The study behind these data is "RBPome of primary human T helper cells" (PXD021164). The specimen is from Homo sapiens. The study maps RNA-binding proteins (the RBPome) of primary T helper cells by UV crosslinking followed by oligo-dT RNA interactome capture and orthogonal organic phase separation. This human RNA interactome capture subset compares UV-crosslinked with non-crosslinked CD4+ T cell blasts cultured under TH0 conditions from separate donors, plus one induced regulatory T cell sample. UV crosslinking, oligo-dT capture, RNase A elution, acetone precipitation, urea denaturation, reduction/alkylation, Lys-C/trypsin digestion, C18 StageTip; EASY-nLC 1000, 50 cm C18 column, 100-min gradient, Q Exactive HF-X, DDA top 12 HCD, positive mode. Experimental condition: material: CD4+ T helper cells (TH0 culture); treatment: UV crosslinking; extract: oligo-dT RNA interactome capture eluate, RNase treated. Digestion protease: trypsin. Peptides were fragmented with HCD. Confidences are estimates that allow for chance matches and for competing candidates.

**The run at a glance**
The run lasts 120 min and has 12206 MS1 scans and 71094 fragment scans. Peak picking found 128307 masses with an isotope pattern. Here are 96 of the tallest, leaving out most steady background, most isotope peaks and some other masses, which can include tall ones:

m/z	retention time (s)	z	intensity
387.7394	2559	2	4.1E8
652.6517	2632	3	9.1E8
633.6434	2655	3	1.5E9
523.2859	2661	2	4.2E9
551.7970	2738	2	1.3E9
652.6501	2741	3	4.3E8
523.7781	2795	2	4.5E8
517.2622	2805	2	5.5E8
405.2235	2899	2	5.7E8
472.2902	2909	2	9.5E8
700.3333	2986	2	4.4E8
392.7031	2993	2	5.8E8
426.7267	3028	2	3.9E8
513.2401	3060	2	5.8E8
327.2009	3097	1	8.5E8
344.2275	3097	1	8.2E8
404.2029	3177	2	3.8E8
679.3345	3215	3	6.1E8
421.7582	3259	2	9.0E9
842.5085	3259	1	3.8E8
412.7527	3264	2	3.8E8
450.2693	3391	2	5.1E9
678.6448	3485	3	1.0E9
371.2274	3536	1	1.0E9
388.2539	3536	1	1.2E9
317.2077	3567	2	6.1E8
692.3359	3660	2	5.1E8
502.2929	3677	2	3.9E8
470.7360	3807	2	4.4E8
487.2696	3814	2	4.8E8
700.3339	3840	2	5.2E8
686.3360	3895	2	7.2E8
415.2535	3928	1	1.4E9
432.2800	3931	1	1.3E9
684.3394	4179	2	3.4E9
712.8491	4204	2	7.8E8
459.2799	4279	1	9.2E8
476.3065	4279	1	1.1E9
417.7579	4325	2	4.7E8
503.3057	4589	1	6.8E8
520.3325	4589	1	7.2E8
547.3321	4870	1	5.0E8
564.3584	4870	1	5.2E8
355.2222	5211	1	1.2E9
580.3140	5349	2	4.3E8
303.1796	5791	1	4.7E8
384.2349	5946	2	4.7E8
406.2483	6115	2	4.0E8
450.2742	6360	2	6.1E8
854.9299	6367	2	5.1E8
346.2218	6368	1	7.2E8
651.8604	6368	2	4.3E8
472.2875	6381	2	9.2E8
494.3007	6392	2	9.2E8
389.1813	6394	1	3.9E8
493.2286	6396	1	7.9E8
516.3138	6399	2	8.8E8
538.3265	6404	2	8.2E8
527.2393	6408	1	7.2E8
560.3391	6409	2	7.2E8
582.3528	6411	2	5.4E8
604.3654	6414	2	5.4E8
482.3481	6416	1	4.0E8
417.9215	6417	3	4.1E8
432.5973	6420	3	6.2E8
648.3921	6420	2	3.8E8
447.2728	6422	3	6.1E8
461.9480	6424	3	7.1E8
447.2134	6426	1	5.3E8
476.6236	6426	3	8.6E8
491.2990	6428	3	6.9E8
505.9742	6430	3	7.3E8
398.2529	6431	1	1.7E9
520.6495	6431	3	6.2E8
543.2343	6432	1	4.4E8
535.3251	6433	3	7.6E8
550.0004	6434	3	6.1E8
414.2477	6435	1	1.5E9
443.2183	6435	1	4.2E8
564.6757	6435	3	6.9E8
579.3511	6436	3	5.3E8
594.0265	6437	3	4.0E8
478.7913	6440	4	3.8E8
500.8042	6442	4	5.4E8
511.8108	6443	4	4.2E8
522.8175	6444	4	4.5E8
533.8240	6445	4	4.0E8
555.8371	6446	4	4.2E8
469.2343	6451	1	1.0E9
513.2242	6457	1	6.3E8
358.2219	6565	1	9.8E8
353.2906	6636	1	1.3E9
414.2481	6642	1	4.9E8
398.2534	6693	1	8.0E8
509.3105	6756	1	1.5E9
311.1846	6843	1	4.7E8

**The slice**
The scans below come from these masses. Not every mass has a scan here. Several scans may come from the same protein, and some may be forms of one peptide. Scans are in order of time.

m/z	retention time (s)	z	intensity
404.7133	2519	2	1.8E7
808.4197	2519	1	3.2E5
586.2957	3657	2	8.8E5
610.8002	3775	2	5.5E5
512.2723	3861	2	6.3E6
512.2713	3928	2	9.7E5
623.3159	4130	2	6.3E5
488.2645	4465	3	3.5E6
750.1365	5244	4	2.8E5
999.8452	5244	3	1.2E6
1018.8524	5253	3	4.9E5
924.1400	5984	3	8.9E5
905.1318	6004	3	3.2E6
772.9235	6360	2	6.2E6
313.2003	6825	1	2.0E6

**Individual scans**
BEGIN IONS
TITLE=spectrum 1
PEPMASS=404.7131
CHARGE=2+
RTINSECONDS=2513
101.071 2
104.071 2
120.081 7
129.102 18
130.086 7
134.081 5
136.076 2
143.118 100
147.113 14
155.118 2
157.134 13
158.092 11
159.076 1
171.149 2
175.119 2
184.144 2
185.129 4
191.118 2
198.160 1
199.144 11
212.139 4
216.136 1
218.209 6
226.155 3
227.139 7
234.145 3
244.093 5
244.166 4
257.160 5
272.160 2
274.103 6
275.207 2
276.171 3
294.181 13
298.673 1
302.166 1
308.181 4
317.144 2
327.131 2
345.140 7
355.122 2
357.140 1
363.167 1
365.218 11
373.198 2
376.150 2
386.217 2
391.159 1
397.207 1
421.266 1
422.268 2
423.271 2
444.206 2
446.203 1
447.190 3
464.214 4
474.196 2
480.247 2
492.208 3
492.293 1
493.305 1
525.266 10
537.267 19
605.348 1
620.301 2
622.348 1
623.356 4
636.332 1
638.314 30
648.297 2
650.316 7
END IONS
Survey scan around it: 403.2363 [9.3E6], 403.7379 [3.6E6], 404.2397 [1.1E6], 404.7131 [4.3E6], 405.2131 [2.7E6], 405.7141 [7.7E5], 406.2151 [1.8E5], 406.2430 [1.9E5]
Annotation:
147.113,y1
294.181,y2
365.218,y3
480.247,y4
537.267,y5
638.314,y6
272.160,b2
444.206,b4
129.102,y1-H2O
130.086,y1-NH3
276.171,y2-H2O
620.301,y6-H2O
143.118,a1
244.166,a2
159.076,internal TG
244.093,internal GDA
274.103,internal TGD
345.140,internal TGDA
391.159,internal GDAF
120.081,imm. F
Rank 1: (cam)-ITGDAFK (probable, 85%)

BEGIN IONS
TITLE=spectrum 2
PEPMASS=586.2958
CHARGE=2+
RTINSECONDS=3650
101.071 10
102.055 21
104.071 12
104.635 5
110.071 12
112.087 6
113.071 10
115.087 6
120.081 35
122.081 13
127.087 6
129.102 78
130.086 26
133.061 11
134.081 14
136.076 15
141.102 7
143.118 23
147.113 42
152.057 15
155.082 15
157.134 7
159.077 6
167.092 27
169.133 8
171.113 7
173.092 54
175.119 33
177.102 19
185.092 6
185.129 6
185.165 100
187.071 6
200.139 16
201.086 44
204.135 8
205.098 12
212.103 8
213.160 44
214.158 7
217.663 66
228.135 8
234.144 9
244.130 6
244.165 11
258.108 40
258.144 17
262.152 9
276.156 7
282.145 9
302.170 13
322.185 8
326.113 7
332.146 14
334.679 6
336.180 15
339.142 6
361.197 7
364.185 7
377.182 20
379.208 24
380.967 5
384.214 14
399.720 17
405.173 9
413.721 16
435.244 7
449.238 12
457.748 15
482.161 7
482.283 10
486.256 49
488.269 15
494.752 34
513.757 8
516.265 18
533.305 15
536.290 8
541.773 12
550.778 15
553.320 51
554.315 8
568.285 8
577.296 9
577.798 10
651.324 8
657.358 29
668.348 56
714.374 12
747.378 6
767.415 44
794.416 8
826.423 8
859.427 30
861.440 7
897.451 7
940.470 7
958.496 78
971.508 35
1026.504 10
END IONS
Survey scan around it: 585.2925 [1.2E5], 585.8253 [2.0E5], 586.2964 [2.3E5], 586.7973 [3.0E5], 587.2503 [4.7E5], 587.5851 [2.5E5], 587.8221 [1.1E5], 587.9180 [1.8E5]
Annotation:
175.119,y1
482.283,y3
553.320,y4
668.348,y5
334.679,y5^2+
767.415,y6
384.214,y6^2+
457.748,y7^2+
971.508,y8
486.256,y8^2+
550.778,y9^2+
201.086,b2
258.108,b3
405.173,b4
536.290,y4-NH3
651.324,y5-NH3
897.451,y7-NH3
541.773,y9-H2O^2+
173.092,a2
377.182,a4
577.296,precursor-H2O^2+
379.208,internal ALH(cam)
102.055,imm. E
110.071,imm. H
112.087,imm. R-NH3
120.081,imm. F
577.798,precursor-H2O^2+ isotope
Rank 1: AEGFVDALH(cam)R (likely, 75%)

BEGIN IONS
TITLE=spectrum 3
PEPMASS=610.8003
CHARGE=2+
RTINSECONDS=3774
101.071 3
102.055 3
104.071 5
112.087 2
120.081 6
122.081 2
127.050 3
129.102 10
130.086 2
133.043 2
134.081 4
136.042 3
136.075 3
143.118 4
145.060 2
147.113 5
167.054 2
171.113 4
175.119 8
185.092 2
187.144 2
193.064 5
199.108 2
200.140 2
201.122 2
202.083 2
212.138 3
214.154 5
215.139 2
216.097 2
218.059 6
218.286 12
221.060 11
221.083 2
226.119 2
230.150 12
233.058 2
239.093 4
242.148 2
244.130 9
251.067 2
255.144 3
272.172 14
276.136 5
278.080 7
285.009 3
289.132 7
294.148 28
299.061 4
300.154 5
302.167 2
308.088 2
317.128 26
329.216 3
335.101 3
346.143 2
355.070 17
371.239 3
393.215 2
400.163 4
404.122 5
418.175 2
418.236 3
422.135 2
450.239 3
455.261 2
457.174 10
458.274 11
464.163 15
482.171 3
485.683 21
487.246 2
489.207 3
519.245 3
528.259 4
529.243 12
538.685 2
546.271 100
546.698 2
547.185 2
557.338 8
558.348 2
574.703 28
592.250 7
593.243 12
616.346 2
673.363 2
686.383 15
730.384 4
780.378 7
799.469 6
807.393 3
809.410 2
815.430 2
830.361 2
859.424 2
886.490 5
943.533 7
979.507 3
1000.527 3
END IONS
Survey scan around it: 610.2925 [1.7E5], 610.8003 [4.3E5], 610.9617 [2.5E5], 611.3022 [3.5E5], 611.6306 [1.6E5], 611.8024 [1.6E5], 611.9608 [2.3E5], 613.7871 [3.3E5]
Annotation:
175.119,y1
272.172,y2
371.239,y3
458.274,y4
557.338,y5
686.383,y6
799.469,y7
886.490,y8
943.533,y9
1000.527,y10
221.060,b2
278.080,b3
335.101,b4
422.135,b5
255.144,y2-NH3
404.122,b5-H2O
136.042,a1
193.064,a2
102.055,imm. E
112.087,imm. R-NH3
Rank 1: M(diox)GGGSIEVSVPR (probable, 85%)

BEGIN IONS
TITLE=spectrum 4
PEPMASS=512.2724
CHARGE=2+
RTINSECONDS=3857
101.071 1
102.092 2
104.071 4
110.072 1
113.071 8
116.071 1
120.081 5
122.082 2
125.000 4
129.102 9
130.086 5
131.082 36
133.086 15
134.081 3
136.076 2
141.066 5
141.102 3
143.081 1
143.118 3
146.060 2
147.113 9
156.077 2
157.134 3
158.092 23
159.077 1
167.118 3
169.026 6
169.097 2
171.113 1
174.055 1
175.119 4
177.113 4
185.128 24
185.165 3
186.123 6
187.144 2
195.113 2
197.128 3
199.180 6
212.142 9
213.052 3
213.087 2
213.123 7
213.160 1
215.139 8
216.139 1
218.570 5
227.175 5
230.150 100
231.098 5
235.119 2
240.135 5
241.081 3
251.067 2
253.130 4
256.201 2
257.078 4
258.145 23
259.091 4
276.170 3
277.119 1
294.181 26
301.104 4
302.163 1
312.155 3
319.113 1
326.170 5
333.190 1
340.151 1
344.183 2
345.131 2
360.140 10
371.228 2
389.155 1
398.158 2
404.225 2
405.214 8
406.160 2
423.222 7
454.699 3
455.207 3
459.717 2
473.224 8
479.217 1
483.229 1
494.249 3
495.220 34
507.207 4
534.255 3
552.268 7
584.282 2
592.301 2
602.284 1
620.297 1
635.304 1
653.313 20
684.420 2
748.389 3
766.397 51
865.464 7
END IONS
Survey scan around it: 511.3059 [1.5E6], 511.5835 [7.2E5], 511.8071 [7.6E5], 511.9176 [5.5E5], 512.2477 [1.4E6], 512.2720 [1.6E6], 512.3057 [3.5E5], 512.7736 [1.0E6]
Annotation:
147.113,y1
294.181,y2
423.222,y3
552.268,y4
653.313,y5
766.397,y6
865.464,y7
159.077,b1
258.145,b2
371.228,b3
129.102,y1-H2O
130.086,y1-NH3
276.170,y2-H2O
405.214,y3-H2O
534.255,y4-H2O
635.304,y5-H2O
748.389,y6-H2O
240.135,b2-H2O
131.082,a1
230.150,a2
185.165,internal VI-CO
187.144,internal IT-CO
197.128,internal IT-H2O
213.087,internal TE-H2O
213.160,internal VI
215.139,internal IT
231.098,internal TE
241.081,internal EE-H2O
259.091,internal EE
277.119,internal EF
326.170,internal ITE-H2O
344.183,internal ITE
360.140,internal TEE
406.160,internal EEF
473.224,internal ITEE
507.207,internal TEEF
120.081,imm. F
Rank 1: (cam)-TVITEEFK (probable, 85%)

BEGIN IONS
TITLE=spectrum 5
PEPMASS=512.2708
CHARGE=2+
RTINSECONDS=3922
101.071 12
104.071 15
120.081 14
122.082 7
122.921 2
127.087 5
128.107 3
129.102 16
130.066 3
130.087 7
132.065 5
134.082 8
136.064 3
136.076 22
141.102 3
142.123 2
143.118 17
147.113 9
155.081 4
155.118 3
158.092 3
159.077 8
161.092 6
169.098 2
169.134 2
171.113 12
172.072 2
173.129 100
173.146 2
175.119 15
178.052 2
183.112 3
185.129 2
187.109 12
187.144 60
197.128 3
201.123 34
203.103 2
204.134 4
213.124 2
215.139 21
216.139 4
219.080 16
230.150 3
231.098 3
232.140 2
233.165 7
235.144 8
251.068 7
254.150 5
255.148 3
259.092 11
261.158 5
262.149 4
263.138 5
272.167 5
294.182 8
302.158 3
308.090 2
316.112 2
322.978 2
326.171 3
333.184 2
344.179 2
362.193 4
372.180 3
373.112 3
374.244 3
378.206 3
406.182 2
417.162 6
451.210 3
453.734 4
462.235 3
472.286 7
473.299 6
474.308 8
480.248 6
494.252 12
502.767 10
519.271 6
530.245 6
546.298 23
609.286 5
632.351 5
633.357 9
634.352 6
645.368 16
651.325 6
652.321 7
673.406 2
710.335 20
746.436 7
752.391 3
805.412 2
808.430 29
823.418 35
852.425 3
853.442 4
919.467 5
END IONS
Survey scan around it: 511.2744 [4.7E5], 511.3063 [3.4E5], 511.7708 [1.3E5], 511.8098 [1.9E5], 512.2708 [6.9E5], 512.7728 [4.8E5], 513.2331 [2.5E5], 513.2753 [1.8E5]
Annotation:
147.113,y1
294.182,y2
480.248,y3
609.286,y4
710.335,y5
823.418,y6
201.123,b2
129.102,y1-H2O
130.087,y1-NH3
462.235,y3-H2O
805.412,y6-H2O
183.112,b2-H2O
173.129,a2
326.171,internal ITE-H2O
344.179,internal ITE
417.162,internal TEE(cam)
530.245,internal ITEE(cam)
120.081,imm. F
Rank 1: TVITEE(cam)FK (likely, 75%)

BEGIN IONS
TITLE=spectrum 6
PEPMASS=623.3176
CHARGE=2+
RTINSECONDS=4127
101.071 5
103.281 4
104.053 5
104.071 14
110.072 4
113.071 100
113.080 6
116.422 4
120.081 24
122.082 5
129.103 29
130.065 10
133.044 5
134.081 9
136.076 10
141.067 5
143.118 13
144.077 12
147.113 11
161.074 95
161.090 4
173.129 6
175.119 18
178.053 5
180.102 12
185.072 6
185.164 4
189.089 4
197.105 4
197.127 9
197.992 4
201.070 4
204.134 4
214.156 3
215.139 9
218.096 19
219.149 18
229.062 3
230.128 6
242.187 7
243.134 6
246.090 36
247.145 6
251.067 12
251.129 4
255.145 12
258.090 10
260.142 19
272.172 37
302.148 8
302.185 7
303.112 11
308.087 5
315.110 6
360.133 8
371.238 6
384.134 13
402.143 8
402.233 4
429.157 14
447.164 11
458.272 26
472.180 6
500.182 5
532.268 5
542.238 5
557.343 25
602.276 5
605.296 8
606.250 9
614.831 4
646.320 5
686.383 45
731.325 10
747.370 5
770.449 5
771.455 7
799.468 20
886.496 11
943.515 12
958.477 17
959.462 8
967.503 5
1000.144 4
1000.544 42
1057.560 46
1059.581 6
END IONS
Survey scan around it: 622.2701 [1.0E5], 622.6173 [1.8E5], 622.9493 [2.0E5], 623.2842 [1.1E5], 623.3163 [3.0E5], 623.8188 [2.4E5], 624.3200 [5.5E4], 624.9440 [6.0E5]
Compared with scan 3, the neutral mass is about 25.03 Da heavier. The peaks in common include scan 3's y3, y4, y5, y6, y7, y8, y9 and y10. Shifted by that mass: that scan's b2 to 246.090, b3 to 303.112, b4 to 360.133, b5 to 447.164.
Annotation:
175.119,y1
272.172,y2
371.238,y3
458.272,y4
557.343,y5
686.383,y6
799.468,y7
886.496,y8
943.515,y9
1000.544,y10
1057.560,y11
246.090,b2
303.112,b3
360.133,b4
447.164,b5
255.145,y2-NH3
429.157,b5-H2O
542.238,b6-H2O
161.074,a1
218.096,a2
197.127,internal VP
215.139,internal IE-CO
243.134,internal IE
104.053,imm. M
Rank 1: (cam)-MGGGSIEVSVPR (likely, 80%); or M(cam)GGGSIEVSVPR (unlikely, 10%)
The peaks do not settle the modification site.

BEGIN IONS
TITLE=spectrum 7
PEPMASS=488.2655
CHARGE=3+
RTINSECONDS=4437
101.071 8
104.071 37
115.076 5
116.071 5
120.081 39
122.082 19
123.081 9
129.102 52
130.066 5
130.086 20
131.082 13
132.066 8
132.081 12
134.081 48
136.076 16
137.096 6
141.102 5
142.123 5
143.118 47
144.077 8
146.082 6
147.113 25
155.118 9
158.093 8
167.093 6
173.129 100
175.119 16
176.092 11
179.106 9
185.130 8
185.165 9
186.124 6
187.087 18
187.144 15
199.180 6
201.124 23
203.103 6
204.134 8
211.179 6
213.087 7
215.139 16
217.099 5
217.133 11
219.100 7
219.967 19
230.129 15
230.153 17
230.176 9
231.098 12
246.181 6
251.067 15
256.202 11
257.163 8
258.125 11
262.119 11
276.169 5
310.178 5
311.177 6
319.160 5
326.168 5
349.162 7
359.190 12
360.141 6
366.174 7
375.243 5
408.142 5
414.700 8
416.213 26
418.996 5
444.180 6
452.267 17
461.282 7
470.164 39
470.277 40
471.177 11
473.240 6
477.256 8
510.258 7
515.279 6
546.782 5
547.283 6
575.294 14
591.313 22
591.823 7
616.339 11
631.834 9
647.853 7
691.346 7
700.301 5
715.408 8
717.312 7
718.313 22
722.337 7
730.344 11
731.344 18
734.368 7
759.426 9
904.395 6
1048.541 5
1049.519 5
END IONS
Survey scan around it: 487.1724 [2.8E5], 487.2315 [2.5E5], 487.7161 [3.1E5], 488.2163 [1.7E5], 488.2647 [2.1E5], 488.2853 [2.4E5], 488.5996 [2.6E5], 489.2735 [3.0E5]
Annotation:
147.113,y1
319.160,y2
416.213,y3
515.279,y4
1048.541,y8
575.294,y9^2+
631.834,y10^2+
201.124,b2
129.102,y1-H2O
130.086,y1-NH3
173.129,a2
360.141,internal TEE
120.081,imm. F
Rank 1: TVITEEFKVPD(cam)K (likely, 70%)

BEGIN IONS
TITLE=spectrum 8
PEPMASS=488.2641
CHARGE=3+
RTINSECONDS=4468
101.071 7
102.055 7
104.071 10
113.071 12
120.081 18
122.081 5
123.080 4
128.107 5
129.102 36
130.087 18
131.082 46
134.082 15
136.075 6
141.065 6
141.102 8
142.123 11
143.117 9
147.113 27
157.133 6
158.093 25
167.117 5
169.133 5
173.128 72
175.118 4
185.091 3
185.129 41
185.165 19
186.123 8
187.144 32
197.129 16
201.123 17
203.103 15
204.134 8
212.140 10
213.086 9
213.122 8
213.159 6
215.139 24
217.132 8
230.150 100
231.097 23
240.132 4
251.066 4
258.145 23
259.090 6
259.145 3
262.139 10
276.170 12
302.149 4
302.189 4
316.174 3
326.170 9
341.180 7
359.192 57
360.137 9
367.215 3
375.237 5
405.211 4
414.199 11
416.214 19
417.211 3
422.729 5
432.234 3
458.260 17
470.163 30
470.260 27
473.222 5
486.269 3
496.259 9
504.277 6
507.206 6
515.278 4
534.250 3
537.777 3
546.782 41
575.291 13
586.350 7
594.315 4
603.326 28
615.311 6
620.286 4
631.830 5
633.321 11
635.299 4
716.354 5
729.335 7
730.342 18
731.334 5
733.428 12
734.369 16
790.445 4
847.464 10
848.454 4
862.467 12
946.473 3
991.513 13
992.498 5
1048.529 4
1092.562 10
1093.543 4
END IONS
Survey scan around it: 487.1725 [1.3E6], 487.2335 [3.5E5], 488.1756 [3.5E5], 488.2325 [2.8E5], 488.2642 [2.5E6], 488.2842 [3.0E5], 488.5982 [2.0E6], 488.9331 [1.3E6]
Annotation: none
Rank 1: none found

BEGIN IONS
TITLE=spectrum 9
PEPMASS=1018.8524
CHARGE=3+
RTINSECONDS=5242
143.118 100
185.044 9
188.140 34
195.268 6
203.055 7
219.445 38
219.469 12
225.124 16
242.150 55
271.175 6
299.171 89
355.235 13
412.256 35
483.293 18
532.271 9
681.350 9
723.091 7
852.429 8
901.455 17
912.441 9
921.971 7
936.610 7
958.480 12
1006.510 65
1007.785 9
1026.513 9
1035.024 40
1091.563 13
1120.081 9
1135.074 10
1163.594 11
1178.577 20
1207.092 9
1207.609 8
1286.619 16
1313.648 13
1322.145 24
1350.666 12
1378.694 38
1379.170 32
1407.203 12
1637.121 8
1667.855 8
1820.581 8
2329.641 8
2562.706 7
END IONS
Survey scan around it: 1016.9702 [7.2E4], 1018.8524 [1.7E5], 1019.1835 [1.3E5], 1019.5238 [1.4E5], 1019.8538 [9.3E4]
Annotation:
901.455,y8
1006.510,y18^2+
1091.563,y20^2+
1135.074,y21^2+
1178.577,y22^2+
1286.619,y24^2+
1322.145,y25^2+
1378.694,y26^2+
299.171,b2
412.256,b3
483.293,b4
1313.648,y25-NH3^2+
681.350,b6-H2O
912.441,b9-H2O
1026.513,b10-NH3
143.118,a1
271.175,a2
242.150,internal QI
Rank 1: (cam)-IQIASESSGIPERPC(cam)VLTGTPESIEQAK (unlikely, 25%)

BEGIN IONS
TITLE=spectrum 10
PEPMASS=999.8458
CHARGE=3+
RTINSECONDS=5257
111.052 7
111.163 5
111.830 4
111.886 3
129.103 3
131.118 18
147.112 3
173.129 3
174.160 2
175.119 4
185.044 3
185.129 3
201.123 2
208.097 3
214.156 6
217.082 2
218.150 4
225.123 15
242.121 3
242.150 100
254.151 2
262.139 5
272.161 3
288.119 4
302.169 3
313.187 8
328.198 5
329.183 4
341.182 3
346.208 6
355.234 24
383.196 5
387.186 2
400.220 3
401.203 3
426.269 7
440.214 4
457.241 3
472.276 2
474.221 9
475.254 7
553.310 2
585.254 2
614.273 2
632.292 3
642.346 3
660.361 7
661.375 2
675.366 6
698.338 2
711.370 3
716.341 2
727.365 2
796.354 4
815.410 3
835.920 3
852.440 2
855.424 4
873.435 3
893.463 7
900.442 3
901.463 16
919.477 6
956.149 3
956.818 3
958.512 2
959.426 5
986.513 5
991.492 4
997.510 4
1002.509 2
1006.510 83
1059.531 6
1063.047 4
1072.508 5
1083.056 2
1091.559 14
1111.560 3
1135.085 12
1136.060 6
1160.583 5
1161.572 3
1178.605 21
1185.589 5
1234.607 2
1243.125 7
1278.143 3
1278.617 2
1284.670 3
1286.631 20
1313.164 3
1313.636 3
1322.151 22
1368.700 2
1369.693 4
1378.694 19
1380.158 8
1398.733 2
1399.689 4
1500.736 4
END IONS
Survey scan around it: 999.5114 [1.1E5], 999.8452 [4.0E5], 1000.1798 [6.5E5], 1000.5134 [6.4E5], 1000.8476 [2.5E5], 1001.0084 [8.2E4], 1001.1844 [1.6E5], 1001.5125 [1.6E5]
Annotation:
147.112,y1
218.150,y2
346.208,y3
475.254,y4
675.366,y6
901.463,y8
1002.509,y9
1059.531,y10
1160.583,y11
815.410,y15^2+
893.463,y16^2+
1006.510,y18^2+
1063.047,y19^2+
1091.559,y20^2+
1135.085,y21^2+
1178.605,y22^2+
1243.125,y23^2+
1286.631,y24^2+
1322.151,y25^2+
1378.694,y26^2+
242.150,b2
355.234,b3
426.269,b4
642.346,b6
873.435,b9
986.513,b10
1368.700,b13
919.477,b17^2+
129.103,y1-H2O
201.123,y2-NH3
328.198,y3-H2O
329.183,y3-NH3
457.241,y4-H2O
997.510,y18-H2O^2+
1083.056,y20-NH3^2+
1234.607,y23-NH3^2+
1313.636,y25-NH3^2+
1369.693,y26-H2O^2+
225.123,b2-NH3
711.370,b7-H2O
855.424,b9-H2O
214.156,a2
185.129,internal IA
217.082,internal SE
254.151,internal IAS-H2O
272.161,internal IAS
288.119,internal ASE
313.187,internal QIA
400.220,internal QIAS
401.203,internal IASE
Rank 1: IQIASESSGIPERPC(cam)VLTGTPESIEQAK (confident, 99%)

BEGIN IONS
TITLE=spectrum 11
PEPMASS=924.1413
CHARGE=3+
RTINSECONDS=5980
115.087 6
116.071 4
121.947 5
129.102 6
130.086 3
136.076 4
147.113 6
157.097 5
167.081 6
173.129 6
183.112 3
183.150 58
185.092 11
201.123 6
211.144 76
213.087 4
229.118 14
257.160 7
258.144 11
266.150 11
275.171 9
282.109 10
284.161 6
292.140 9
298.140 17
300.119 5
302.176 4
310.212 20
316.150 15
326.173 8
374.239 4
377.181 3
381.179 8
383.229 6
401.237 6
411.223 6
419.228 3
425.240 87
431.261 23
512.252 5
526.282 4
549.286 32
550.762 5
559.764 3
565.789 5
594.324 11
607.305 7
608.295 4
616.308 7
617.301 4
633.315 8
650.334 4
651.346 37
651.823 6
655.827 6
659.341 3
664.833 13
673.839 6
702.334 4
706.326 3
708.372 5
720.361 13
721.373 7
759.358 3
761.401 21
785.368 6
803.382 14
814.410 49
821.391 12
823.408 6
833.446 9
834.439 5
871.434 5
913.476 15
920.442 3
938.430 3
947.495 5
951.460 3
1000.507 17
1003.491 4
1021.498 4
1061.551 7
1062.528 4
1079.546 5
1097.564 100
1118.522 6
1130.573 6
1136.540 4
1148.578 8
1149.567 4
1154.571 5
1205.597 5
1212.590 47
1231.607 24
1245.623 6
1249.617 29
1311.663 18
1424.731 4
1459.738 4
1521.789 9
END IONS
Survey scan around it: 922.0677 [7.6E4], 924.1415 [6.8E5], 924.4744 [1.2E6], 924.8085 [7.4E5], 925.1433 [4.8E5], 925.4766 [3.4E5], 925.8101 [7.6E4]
Annotation:
147.113,y1
275.171,y2
374.239,y3
431.261,y4
594.324,y5
651.346,y6
326.173,y6^2+
814.410,y7
913.476,y8
1000.507,y9
1097.564,y10
549.286,y10^2+
1212.590,y11
1311.663,y12
1424.731,y13
1521.789,y14
761.401,y14^2+
229.118,b2
316.150,b3
526.282,b5
720.361,b6
833.446,b7
947.495,b8
1148.578,b10
1249.617,b11
673.839,b12^2+
129.102,y1-H2O
130.086,y1-NH3
257.160,y2-H2O
258.144,y2-NH3
1079.546,y10-H2O
298.140,b3-H2O
411.223,b4-H2O
565.789,b10-H2O^2+
1231.607,b11-H2O
616.308,b11-H2O^2+
664.833,b12-H2O^2+
721.373,b13-H2O^2+
201.123,a2
157.097,internal GV
167.081,internal PS-H2O
183.150,internal IP-CO
185.092,internal PS
211.144,internal IP
213.087,internal DP
266.150,internal PSV-H2O
282.109,internal DPS-H2O
284.161,internal PSV
292.140,internal PH(cam)
300.119,internal DPS
310.212,internal PLV
377.181,internal GYGV
425.240,internal PLVD
136.076,imm. Y
Rank 1: IDSIPH(cam)LNNSTPLVDPSVYGYGVQK (probable, 90%)

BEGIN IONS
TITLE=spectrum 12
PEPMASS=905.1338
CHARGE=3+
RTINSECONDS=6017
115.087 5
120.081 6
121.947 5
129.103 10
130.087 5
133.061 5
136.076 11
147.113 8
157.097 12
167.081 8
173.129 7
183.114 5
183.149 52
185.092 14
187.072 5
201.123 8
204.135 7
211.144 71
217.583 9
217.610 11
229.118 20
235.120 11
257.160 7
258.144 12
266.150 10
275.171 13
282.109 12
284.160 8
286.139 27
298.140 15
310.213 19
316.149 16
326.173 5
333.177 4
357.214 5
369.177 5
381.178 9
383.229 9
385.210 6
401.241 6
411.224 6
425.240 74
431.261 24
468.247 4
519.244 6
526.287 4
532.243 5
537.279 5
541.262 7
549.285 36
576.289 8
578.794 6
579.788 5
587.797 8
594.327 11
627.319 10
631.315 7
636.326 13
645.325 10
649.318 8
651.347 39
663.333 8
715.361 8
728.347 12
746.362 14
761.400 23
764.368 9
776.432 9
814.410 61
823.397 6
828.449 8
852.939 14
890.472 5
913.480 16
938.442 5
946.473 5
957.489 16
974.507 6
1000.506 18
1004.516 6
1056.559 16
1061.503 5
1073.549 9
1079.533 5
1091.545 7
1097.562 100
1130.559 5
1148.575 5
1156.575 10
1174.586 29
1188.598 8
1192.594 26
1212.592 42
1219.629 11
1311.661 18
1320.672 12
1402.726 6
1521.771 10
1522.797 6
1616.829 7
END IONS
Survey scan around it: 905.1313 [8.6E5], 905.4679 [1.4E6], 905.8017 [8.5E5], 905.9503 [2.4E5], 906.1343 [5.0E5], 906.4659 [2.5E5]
Against scan 11, the neutral mass is about 57.02 Da lighter. The peaks in common include that scan's y7, y8, y9, y10, y10^2+, y11, y12 and y14^2+. Moved by the same mass, divided by the ion's charge: that scan's b7 to 776.432, b8 to 890.472, b10 to 1091.545, b11 to 1192.594, b12^2+ to 645.325.
Annotation:
147.113,y1
275.171,y2
431.261,y4
594.327,y5
651.347,y6
326.173,y6^2+
814.410,y7
913.480,y8
1000.506,y9
1097.562,y10
549.285,y10^2+
1212.592,y11
1311.661,y12
761.400,y14^2+
229.118,b2
316.149,b3
526.287,b5
776.432,b7
890.472,b8
1004.516,b9
1091.545,b10
1192.594,b11
645.325,b12^2+
1402.726,b13
1616.829,b15
129.103,y1-H2O
130.087,y1-NH3
257.160,y2-H2O
258.144,y2-NH3
357.214,y3-NH3
298.140,b3-H2O
411.224,b4-H2O
1073.549,b10-H2O
537.279,b10-H2O^2+
1174.586,b11-H2O
587.797,b11-H2O^2+
636.326,b12-H2O^2+
201.123,a2
157.097,internal GV
167.081,internal PS-H2O
183.149,internal IP-CO
185.092,internal PS
211.144,internal IP
235.120,internal PH
266.150,internal PSV-H2O
284.160,internal PSV
286.139,internal STP
310.213,internal PLV
425.240,internal PLVD
576.289,internal PHLNN
136.076,imm. Y
Rank 1: IDSIPHLNNSTPLVDPSVYGYGVQK (confident, 99%)

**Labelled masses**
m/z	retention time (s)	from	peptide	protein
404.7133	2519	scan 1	(cam)-ITGDAFK	FUBP3
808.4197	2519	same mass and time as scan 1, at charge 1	(cam)-ITGDAFK	FUBP3
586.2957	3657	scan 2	AEGFVDALH(cam)R (uncertain)	FUBP3, if the peptide is right
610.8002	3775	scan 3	M(diox)GGGSIEVSVPR	FUBP3
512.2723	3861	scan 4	(cam)-TVITEEFK	FUBP3
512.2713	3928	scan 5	TVITEE(cam)FK (uncertain)	FUBP3, if the peptide is right
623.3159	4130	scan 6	(cam)-MGGGSIEVSVPR (site uncertain)	FUBP3
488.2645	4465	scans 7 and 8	TVITEEFKVPD(cam)K (uncertain)	FUBP3, if the peptide is right
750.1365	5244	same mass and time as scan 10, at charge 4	IQIASESSGIPERPC(cam)VLTGTPESIEQAK	FUBP3
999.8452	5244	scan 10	IQIASESSGIPERPC(cam)VLTGTPESIEQAK	FUBP3
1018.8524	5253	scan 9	(cam)-IQIASESSGIPERPC(cam)VLTGTPESIEQAK (only a guess)	FUBP3, if the peptide is right
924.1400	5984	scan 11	IDSIPH(cam)LNNSTPLVDPSVYGYGVQK	FUBP3
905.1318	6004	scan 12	IDSIPHLNNSTPLVDPSVYGYGVQK	FUBP3
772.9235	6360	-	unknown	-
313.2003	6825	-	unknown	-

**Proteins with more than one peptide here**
- Scans 1, 3, 4, 6, 10, 11 and 12: 5 peptides of Far upstream element-binding protein 3 (FUBP3, Q96I24). These scans cover residues 33-57, 76-83, 111-138, 214-220 and 251-262 of its 572 residues. Scans 2, 5, 7 and 9 may belong here too.